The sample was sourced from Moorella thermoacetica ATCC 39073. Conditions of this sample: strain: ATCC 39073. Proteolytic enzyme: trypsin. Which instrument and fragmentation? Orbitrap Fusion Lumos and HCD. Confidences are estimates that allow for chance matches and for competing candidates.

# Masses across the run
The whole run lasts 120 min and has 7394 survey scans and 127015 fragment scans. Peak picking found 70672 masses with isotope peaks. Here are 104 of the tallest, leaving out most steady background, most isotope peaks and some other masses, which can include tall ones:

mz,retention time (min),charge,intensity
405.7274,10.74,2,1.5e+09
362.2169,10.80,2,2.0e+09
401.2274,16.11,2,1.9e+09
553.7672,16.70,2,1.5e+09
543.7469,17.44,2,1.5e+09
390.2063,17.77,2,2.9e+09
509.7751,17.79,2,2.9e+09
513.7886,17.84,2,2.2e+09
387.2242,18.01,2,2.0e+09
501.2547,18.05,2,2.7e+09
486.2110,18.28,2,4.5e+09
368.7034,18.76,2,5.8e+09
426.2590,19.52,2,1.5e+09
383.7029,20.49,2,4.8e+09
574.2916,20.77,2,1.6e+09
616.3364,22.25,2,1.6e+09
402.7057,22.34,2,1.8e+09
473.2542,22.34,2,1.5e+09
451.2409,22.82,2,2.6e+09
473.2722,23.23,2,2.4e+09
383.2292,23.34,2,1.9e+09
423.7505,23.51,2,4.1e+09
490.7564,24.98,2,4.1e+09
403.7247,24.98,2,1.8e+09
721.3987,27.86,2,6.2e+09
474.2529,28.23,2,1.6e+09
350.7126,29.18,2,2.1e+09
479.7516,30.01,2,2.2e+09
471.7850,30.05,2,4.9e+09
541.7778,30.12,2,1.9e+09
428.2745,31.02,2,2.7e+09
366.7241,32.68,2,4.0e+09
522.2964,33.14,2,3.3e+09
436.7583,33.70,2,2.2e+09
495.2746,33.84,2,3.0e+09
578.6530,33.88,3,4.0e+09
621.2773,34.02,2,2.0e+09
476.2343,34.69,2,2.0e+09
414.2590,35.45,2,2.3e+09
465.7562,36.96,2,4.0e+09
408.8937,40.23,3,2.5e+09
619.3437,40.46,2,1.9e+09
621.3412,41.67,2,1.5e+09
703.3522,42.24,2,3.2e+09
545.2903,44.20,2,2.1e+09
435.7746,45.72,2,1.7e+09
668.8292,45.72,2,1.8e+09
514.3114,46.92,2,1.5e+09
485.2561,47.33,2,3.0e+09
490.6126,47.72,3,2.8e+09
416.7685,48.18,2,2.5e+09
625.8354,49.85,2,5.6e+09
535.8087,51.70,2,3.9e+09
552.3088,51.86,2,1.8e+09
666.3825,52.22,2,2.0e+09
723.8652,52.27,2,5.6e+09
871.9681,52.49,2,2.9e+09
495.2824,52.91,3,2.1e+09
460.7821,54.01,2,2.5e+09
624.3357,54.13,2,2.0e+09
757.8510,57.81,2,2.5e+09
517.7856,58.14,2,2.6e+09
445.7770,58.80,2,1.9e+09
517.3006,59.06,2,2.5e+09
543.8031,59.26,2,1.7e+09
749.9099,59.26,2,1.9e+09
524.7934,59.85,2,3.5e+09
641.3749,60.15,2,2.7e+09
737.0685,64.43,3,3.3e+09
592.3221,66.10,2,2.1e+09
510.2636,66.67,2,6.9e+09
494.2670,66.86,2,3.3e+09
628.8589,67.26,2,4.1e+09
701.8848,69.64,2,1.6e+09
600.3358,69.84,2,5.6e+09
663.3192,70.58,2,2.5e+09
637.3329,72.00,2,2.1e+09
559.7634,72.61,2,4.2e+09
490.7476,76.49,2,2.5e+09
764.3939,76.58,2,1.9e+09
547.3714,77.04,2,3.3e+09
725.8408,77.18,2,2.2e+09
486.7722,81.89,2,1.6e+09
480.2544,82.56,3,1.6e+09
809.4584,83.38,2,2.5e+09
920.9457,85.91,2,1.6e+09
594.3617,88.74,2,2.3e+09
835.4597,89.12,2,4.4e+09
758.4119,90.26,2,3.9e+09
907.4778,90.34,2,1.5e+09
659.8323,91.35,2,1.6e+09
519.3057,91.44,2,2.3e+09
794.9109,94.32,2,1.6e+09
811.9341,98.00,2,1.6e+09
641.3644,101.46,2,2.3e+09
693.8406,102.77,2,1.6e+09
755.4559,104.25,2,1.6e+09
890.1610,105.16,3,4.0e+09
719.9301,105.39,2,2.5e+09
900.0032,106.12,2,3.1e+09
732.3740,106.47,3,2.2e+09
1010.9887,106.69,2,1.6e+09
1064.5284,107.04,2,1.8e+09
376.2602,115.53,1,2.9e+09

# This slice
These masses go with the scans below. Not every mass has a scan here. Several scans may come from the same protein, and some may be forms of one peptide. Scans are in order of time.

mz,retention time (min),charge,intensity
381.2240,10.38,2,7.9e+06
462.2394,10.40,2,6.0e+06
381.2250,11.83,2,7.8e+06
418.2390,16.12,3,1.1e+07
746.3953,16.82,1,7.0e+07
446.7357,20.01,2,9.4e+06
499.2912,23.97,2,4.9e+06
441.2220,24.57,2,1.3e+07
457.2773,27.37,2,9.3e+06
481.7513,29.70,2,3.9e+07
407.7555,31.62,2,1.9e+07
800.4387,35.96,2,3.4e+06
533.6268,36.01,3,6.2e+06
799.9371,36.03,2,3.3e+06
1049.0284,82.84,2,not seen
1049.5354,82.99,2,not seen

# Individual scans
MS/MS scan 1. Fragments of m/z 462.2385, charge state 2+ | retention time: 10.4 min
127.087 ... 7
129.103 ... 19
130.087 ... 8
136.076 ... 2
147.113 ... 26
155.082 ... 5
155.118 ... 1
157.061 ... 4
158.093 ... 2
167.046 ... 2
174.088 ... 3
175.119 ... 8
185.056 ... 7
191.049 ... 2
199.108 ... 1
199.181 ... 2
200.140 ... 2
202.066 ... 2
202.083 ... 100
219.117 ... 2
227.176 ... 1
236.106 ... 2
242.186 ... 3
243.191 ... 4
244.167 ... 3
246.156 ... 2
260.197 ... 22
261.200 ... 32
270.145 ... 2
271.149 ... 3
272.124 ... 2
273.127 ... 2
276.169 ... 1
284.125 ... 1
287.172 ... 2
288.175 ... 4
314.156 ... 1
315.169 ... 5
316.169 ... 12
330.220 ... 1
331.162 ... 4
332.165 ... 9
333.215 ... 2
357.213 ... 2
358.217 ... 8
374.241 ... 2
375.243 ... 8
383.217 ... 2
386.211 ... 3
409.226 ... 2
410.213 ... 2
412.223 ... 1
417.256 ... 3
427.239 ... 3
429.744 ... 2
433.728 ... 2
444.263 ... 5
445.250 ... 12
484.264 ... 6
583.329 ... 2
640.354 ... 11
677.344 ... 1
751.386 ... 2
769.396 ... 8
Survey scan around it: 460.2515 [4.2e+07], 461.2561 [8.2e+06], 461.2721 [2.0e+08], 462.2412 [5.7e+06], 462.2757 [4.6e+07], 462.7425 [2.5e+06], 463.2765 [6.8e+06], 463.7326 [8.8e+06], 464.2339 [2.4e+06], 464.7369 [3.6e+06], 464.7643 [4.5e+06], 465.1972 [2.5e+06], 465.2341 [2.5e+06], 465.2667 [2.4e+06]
Fragment ions:
127.087	a2
155.082	b2
158.093	y1-NH3
175.119	y1
246.156	y2
284.125	b3
383.217	y3
433.728	y8++
484.264	y4
583.329	y5
640.354	y6
751.386	y7-H2O
769.396	y7
Putative peptide: GPEGVTHAR (90%)

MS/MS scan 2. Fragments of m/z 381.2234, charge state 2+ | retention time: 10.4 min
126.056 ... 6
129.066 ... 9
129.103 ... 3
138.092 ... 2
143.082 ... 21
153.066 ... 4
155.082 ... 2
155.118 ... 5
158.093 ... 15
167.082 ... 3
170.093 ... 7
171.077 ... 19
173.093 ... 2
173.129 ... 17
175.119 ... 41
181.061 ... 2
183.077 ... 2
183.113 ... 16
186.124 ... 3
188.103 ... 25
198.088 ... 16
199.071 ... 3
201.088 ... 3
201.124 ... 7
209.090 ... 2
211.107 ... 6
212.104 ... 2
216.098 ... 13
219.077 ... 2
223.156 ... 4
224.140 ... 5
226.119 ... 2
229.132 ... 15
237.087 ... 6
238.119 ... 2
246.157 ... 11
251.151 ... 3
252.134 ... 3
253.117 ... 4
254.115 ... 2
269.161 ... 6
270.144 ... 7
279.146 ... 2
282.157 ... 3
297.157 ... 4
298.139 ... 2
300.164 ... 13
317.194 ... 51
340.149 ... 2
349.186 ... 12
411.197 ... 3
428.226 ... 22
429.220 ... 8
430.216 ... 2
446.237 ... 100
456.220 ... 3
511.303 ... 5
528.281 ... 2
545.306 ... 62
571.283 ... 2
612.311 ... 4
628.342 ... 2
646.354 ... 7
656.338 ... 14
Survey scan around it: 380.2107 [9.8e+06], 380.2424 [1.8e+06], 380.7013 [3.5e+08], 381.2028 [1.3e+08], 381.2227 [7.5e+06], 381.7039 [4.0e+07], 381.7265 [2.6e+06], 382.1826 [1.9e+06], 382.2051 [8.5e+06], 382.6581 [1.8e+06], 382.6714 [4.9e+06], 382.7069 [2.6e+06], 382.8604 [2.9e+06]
Fragment ions:
158.093	y1-NH3
175.119	y1
223.156	a2
229.132	y2-NH3
246.157	y2
251.151	b2
300.164	y3-NH3
317.194	y3
511.303	y5
Putative peptide: HLPPAAR (85%)

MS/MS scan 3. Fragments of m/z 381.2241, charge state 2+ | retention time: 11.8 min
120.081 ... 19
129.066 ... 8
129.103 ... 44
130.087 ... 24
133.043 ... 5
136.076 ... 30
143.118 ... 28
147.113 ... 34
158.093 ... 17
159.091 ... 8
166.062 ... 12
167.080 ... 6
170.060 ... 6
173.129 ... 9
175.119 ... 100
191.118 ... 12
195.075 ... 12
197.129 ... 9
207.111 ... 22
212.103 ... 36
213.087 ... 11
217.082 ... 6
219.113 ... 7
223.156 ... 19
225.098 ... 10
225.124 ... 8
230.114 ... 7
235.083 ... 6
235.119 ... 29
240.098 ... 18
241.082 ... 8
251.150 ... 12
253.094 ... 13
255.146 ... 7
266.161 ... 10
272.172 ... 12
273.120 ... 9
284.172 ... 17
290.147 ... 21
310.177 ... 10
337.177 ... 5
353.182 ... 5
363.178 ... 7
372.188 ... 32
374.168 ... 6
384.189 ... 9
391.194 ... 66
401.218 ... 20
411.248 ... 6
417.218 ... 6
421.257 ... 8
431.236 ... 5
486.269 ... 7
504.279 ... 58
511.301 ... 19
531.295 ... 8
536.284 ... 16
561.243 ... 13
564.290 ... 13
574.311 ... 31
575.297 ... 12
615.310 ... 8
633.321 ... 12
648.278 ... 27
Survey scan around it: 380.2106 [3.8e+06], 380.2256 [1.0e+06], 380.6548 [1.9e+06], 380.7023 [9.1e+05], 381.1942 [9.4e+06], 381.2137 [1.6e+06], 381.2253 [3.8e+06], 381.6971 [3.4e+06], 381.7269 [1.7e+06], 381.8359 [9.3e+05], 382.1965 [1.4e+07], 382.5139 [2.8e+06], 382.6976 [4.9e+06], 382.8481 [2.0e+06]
The same precursor as scan 2. The peaks in common include that scan's b2, y1 and y5.
Fragment ions:
158.093	y1-NH3
175.119	y1
223.156	a2
251.150	b2
511.301	y5
Putative peptide: HLPPAAR (80%)

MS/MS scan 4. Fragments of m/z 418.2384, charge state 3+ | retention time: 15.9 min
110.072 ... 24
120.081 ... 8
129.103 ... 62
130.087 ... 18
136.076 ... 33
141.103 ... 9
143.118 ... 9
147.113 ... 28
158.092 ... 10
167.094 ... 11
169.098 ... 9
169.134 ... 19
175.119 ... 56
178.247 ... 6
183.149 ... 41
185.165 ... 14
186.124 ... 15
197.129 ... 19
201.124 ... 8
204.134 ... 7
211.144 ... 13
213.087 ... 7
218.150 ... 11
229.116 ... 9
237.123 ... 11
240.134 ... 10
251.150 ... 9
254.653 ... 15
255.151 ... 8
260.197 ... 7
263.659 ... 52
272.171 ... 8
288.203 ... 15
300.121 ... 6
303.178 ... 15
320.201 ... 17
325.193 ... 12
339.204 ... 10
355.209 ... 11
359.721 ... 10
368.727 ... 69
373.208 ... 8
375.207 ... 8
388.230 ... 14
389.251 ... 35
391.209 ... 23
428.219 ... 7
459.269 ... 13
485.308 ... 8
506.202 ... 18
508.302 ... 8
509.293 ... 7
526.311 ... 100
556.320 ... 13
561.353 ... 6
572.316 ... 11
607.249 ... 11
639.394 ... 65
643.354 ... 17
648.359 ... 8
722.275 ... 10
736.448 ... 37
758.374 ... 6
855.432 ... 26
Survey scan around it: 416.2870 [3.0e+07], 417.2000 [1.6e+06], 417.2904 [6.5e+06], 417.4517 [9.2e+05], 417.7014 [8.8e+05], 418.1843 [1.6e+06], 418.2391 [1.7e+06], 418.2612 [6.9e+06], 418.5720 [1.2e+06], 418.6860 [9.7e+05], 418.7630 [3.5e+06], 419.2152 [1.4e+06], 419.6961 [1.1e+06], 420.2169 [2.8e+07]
Fragment ions:
158.092	y1-NH3
175.119	y1
185.165	a2
388.230	y4
428.219	y9++
459.269	y5
556.320	y6
643.354	y7
758.374	y8
855.432	y9
Putative peptide: VLGKPDSPAAAAR (90%)
Probably mixed in: VPLHTLR [z=2] - b2 197.129, y2 288.203, y3 389.251, y4 526.311, y5 639.394, y6 736.448

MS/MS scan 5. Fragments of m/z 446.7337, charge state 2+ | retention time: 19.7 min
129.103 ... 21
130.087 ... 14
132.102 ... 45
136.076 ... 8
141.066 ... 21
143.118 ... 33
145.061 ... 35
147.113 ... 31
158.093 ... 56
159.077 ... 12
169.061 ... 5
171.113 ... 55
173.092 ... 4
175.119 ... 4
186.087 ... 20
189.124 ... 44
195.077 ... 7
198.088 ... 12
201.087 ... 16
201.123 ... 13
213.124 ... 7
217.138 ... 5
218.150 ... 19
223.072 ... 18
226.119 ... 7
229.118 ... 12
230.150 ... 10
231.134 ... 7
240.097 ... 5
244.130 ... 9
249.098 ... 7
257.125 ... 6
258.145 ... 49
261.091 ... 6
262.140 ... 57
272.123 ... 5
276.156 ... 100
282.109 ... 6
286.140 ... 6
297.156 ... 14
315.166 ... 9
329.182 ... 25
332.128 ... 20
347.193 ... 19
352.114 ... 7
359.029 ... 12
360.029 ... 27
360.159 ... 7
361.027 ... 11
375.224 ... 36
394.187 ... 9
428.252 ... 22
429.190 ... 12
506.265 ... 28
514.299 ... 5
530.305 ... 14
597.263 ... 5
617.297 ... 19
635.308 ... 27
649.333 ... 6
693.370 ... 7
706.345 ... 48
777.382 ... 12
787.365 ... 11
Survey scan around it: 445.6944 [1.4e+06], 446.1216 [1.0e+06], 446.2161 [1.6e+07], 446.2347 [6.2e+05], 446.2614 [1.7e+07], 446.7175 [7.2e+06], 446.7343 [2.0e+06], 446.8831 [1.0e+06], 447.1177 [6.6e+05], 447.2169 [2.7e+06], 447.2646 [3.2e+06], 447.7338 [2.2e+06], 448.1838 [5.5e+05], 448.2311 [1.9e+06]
Fragment ions:
136.076	imm(Y)
158.093	y1-NH3
175.119	y1
347.193	y6++
530.305	y5
693.370	y6
Putative peptide: AGAYGIQGR (60%)
Probably mixed in: NAAEMIDK [z=2] - y1 147.113, b2 186.087, b3 257.125, y2 262.140, y3 375.224, y4 506.265, y5 635.308, y6 706.345, y7 777.382

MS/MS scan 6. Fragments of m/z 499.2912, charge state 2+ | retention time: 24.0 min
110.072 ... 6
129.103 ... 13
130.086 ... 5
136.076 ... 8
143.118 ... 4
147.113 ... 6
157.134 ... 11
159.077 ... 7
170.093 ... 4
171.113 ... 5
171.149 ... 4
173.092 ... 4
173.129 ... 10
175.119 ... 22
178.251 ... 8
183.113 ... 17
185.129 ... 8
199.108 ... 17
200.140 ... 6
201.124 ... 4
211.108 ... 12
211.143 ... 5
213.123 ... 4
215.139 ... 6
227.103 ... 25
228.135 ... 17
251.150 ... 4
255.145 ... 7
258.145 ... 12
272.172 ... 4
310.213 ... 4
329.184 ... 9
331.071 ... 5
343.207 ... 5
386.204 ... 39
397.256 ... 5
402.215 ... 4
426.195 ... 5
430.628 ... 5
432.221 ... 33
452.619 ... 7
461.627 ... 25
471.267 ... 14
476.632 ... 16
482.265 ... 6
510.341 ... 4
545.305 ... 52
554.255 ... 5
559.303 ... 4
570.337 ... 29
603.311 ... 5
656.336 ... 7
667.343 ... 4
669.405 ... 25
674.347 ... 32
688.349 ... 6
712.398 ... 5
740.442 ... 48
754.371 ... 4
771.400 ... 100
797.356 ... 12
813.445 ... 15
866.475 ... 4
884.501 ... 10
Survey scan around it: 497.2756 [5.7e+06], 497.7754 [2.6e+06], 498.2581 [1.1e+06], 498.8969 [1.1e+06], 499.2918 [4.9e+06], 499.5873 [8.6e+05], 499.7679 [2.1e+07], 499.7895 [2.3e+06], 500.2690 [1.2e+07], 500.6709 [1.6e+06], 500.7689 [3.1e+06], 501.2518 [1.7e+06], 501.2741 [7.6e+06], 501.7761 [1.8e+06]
Fragment ions:
159.077	b2
175.119	y1
228.135	GVA internal
255.145	y2-NH3
258.145	b3
272.172	y2
329.184	b4
343.207	y3
471.267	y4
570.337	y5
669.405	y6
740.442	y7
Putative peptide: TGVAVVQAPR (99%)

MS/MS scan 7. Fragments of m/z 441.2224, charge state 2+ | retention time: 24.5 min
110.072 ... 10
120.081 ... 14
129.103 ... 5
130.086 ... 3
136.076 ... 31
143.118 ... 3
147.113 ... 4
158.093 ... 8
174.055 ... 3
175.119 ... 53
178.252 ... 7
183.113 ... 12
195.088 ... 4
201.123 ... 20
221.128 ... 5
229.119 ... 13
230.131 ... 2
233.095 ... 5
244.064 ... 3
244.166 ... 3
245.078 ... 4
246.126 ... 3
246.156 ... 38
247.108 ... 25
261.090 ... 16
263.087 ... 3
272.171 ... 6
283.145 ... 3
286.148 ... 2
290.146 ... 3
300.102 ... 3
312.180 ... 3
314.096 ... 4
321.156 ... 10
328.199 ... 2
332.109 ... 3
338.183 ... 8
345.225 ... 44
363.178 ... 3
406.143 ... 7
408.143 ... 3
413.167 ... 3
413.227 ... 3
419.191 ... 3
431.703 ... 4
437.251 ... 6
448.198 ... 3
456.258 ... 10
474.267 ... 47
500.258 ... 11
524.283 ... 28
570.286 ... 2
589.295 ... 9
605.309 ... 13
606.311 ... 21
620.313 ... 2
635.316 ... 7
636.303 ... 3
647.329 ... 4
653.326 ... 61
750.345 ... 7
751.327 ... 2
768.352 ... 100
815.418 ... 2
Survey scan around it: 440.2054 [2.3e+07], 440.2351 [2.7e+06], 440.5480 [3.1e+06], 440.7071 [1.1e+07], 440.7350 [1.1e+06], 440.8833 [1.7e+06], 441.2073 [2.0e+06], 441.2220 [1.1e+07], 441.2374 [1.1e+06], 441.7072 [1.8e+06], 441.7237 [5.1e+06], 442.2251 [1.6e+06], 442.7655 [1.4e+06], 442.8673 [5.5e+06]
Fragment ions:
136.076	imm(Y)
158.093	y1-NH3
175.119	y1
201.123	a2
229.119	b2
245.078	DE internal
314.096	DES-H2O internal
321.156	y2-NH3
332.109	DES internal
338.183	y2
437.251	y3
524.283	y4
635.316	y5-H2O
636.303	y5-NH3
653.326	y5
750.345	y6-H2O
751.327	y6-NH3
768.352	y6
Putative peptide: IDESVYR (99%)
Probably mixed in: YFHGPAFSTHR [z=3] - y2 312.180, y3 413.227, b3 448.198, y4 500.258, y5 647.329, y7 815.418

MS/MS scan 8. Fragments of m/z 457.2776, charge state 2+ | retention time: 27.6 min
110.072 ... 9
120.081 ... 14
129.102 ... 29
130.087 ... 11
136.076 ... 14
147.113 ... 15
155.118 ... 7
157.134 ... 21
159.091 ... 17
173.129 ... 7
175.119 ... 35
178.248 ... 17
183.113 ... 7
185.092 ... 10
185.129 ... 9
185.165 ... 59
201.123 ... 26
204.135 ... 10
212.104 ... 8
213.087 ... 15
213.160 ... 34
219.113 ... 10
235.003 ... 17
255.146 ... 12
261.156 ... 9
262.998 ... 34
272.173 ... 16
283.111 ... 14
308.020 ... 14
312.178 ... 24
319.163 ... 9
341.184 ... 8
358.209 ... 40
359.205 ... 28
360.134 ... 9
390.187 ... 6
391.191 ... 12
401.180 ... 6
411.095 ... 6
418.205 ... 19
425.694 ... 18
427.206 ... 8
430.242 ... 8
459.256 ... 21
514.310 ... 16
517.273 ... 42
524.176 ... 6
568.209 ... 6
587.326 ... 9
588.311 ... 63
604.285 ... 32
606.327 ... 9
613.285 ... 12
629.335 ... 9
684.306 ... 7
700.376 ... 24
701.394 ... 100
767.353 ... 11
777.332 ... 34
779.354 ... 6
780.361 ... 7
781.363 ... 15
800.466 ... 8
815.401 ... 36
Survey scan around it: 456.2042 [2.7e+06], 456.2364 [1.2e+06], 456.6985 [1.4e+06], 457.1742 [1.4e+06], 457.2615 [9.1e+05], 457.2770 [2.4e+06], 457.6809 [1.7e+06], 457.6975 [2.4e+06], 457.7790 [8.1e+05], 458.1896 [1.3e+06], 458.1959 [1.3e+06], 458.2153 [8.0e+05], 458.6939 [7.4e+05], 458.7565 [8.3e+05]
Fragment ions:
175.119	y1
185.165	a2
213.160	b2
255.146	y2-NH3
272.173	y2
359.205	y3
430.242	y4
517.273	y5
588.311	y6
701.394	y7
800.466	y8
Putative peptide: LVLASASPR (99%)

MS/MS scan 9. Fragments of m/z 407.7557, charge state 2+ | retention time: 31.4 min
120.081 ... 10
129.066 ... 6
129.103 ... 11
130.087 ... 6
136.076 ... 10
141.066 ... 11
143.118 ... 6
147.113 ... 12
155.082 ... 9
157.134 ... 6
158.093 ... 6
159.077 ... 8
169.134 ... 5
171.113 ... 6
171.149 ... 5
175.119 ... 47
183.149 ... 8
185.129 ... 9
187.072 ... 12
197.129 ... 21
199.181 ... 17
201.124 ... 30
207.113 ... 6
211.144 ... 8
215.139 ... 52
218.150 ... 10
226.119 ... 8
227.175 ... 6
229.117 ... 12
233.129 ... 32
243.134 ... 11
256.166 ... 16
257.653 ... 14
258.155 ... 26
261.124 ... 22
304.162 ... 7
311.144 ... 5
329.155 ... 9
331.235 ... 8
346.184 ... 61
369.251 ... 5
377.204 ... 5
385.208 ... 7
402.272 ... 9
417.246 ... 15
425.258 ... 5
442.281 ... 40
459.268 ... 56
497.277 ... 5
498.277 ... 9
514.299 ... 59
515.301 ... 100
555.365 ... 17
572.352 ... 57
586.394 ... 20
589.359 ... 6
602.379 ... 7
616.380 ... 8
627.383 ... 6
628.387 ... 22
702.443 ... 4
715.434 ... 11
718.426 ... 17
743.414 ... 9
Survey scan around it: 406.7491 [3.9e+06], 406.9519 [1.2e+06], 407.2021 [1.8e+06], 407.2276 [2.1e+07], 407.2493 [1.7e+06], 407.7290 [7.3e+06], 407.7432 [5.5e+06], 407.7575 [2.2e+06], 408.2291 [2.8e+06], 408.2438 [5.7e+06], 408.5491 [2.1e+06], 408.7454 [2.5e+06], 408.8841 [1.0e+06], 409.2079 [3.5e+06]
Fragment ions:
129.103	y1-H2O
130.087	y1-NH3
147.113	y1
201.124	a2
218.150	y2
229.117	b2
331.235	y3
402.272	y4
586.394	y6
715.434	y7
Putative peptide: VEALALAK (90%)

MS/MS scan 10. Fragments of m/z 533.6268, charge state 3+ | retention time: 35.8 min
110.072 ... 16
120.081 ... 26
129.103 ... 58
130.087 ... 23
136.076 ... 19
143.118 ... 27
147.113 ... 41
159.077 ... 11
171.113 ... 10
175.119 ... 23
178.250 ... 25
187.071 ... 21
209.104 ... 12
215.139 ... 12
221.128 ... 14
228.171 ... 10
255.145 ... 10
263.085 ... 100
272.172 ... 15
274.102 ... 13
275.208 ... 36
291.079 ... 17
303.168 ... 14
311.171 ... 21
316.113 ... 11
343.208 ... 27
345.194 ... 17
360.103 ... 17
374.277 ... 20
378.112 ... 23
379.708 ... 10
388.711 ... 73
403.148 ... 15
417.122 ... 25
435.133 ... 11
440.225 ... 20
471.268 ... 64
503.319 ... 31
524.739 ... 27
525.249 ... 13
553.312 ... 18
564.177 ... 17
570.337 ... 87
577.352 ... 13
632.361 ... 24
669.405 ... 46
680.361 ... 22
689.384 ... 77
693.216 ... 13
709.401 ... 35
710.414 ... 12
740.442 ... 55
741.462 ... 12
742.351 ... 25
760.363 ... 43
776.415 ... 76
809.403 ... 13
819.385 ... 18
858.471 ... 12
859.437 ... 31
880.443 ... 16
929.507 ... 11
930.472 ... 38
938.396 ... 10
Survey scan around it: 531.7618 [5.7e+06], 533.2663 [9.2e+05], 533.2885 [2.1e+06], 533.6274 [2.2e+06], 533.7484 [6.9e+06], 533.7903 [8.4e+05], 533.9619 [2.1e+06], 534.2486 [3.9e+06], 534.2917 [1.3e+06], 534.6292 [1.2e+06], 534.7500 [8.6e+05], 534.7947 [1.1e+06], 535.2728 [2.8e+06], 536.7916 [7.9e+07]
Relative to scan 6, this peptide measures about 601.29 Da heavier. Recurring here: scan 6's y1, y2, y3, y4, y5, y6 and y7. Moved by the same mass: scan 6's b2 to 760.363 (b7 here), b3 to 859.437 (b8 here), b4 to 930.472 (b9 here).
Fragment ions:
110.072	imm(H)
136.076	imm(Y)
175.119	y1
255.145	y2-NH3
272.172	y2
343.208	y3
471.268	y4
553.312	y5-NH3
570.337	y5
669.405	y6
740.442	y7
742.351	b7-H2O
760.363	b7
859.437	b8
930.472	b9
Putative peptide: THTVYTGVAVVQAPR (99%)

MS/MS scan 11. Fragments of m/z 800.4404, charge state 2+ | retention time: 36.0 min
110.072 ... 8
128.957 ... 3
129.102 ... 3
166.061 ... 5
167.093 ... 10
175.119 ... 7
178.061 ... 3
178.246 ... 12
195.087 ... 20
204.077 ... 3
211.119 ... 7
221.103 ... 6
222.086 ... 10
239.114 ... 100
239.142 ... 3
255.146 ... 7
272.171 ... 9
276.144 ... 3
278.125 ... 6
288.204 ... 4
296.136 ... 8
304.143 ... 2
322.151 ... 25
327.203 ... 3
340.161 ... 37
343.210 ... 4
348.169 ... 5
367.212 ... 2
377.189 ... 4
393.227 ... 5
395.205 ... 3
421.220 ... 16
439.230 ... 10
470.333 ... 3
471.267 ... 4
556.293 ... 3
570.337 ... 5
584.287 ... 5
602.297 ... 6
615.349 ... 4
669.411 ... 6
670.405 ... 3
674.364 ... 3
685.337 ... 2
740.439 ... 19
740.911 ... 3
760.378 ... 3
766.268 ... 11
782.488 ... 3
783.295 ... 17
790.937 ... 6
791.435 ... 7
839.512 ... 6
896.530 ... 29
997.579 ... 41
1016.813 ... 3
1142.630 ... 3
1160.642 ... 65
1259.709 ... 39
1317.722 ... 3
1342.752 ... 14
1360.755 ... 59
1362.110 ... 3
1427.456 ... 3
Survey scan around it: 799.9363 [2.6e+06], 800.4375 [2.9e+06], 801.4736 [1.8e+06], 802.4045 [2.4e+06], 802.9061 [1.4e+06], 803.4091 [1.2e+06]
Fragment ions:
110.072	imm(H)
175.119	y1
211.119	a2
221.103	b2-H2O
239.114	b2
255.146	y2-NH3
272.171	y2
322.151	b3-H2O
327.203	VVQ internal
340.161	b3
343.210	y3
421.220	b4-H2O
439.230	b4
471.267	y4
570.337	y5
584.287	b5-H2O
602.297	b5
669.411	y6
685.337	b6-H2O
740.439	y7
790.937	prec-H2O++
791.435	prec-H2O++ isotope
839.512	y8
896.530	y9
997.579	y10
1142.630	y11-H2O
1160.642	y11
1259.709	y12
1342.752	y13-H2O
1360.755	y13
Putative peptide: THTVYTGVAVVQAPR at M+1 (99%)

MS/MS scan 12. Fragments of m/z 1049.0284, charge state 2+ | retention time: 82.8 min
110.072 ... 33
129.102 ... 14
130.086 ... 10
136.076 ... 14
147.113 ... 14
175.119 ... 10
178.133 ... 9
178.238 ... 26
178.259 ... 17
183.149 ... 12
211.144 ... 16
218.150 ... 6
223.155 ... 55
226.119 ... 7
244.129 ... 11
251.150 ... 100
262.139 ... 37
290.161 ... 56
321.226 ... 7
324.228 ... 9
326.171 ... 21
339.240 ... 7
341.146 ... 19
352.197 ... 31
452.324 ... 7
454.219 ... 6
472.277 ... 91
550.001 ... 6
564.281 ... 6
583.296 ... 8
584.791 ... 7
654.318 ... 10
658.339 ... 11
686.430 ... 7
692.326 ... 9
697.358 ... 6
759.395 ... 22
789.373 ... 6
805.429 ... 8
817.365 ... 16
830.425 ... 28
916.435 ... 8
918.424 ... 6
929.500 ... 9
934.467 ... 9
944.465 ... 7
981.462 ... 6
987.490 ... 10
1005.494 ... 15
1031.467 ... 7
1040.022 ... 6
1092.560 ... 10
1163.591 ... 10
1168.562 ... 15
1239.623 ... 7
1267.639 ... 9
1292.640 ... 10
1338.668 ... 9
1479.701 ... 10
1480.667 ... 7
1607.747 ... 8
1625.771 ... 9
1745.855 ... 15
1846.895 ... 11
Fragment ions:
110.072	imm(H)
129.102	y1-H2O
130.086	y1-NH3
136.076	imm(Y)
147.113	y1
183.149	PL-CO internal
211.144	PL internal
223.155	a2
244.129	y2-H2O
251.150	b2
262.139	y2
326.171	PLD internal
341.146	PDQ internal
352.197	b3
472.277	y4
564.281	b5
584.791	b10++
658.339	y6
692.326	b6
759.395	y7
805.429	b7
830.425	y8
929.500	y9
934.467	b8
987.490	b9-H2O
1005.494	b9
1040.022	prec-H2O++
1092.560	y10
1163.591	y11
1168.562	b10
1267.639	b11
1292.640	y12
1338.668	b12
1479.701	b14-NH3
1607.747	b15-H2O
1625.771	b15
1745.855	y16
1846.895	y17
Putative peptide: HLTPDQIEAYVATGEPLDK (99%)

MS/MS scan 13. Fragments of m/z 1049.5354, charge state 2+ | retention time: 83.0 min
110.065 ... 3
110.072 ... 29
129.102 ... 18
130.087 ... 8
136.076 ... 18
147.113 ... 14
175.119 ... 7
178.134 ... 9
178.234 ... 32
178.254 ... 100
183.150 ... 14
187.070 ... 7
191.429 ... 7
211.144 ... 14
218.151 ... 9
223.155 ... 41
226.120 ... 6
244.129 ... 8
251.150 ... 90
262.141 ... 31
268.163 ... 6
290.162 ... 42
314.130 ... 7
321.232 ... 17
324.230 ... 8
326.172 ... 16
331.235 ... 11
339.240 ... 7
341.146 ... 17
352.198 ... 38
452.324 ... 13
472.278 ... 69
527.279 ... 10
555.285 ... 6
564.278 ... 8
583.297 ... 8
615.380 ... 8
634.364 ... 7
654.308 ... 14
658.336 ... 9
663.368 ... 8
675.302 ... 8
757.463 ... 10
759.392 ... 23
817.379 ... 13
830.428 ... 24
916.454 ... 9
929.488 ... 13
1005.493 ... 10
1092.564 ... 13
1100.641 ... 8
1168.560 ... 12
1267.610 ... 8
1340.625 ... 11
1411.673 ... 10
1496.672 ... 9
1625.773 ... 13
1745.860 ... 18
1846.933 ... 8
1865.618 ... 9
Fragment ions:
110.072	imm(H)
129.102	y1-H2O
130.087	y1-NH3
136.076	imm(Y)
147.113	y1
183.150	PL-CO internal
187.070	GE internal
211.144	PL internal
223.155	a2
244.129	y2-H2O
251.150	b2
262.141	y2
326.172	PLD internal
341.146	PDQ internal
352.198	b3
472.278	y4
564.278	b5
583.297	y5-H2O
654.308	PDQIEA internal
658.336	y6
675.302	b6-NH3
759.392	y7
830.428	y8
916.454	b8-H2O
929.488	y9
1005.493	b9
1092.564	y10
1168.560	b10
1267.610	b11
1625.773	b15
1745.860	y16
1846.933	y17
Putative peptide: HLTPDQIEAYVATGEPLDK at M+1 (99%)

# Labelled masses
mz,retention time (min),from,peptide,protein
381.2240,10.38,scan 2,HLPPAAR,Moth_0535
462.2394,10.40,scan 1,GPEGVTHAR,Moth_0535
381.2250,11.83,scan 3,HLPPAAR (uncertain),"Moth_0535, if the peptide is right"
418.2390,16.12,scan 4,VLGKPDSPAAAAR,Moth_0535
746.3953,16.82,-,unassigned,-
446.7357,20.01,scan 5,AGAYGIQGR (uncertain),"Moth_0535, if the peptide is right"
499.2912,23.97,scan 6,TGVAVVQAPR,Moth_0535
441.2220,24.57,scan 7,IDESVYR,Moth_0535
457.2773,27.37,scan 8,LVLASASPR,Moth_0535
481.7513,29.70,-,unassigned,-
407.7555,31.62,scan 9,VEALALAK,Moth_0535
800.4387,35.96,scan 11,THTVYTGVAVVQAPR at M+1,Moth_0535
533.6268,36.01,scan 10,THTVYTGVAVVQAPR,Moth_0535
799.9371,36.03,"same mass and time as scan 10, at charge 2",THTVYTGVAVVQAPR,Moth_0535
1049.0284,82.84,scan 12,HLTPDQIEAYVATGEPLDK,Moth_0535
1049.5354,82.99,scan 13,HLTPDQIEAYVATGEPLDK at M+1,Moth_0535

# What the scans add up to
- Scans 1, 2, 4, 6, 7, 8, 9, 10, 11, 12 and 13: 9 peptides of dTTP/UTP pyrophosphatase (Moth_0535, Q2RL24). These scans cover residues 4-12, 31-52, 78-90, 99-122 and 129-147 of its 194 residues. Scans 3 and 5 may belong here too.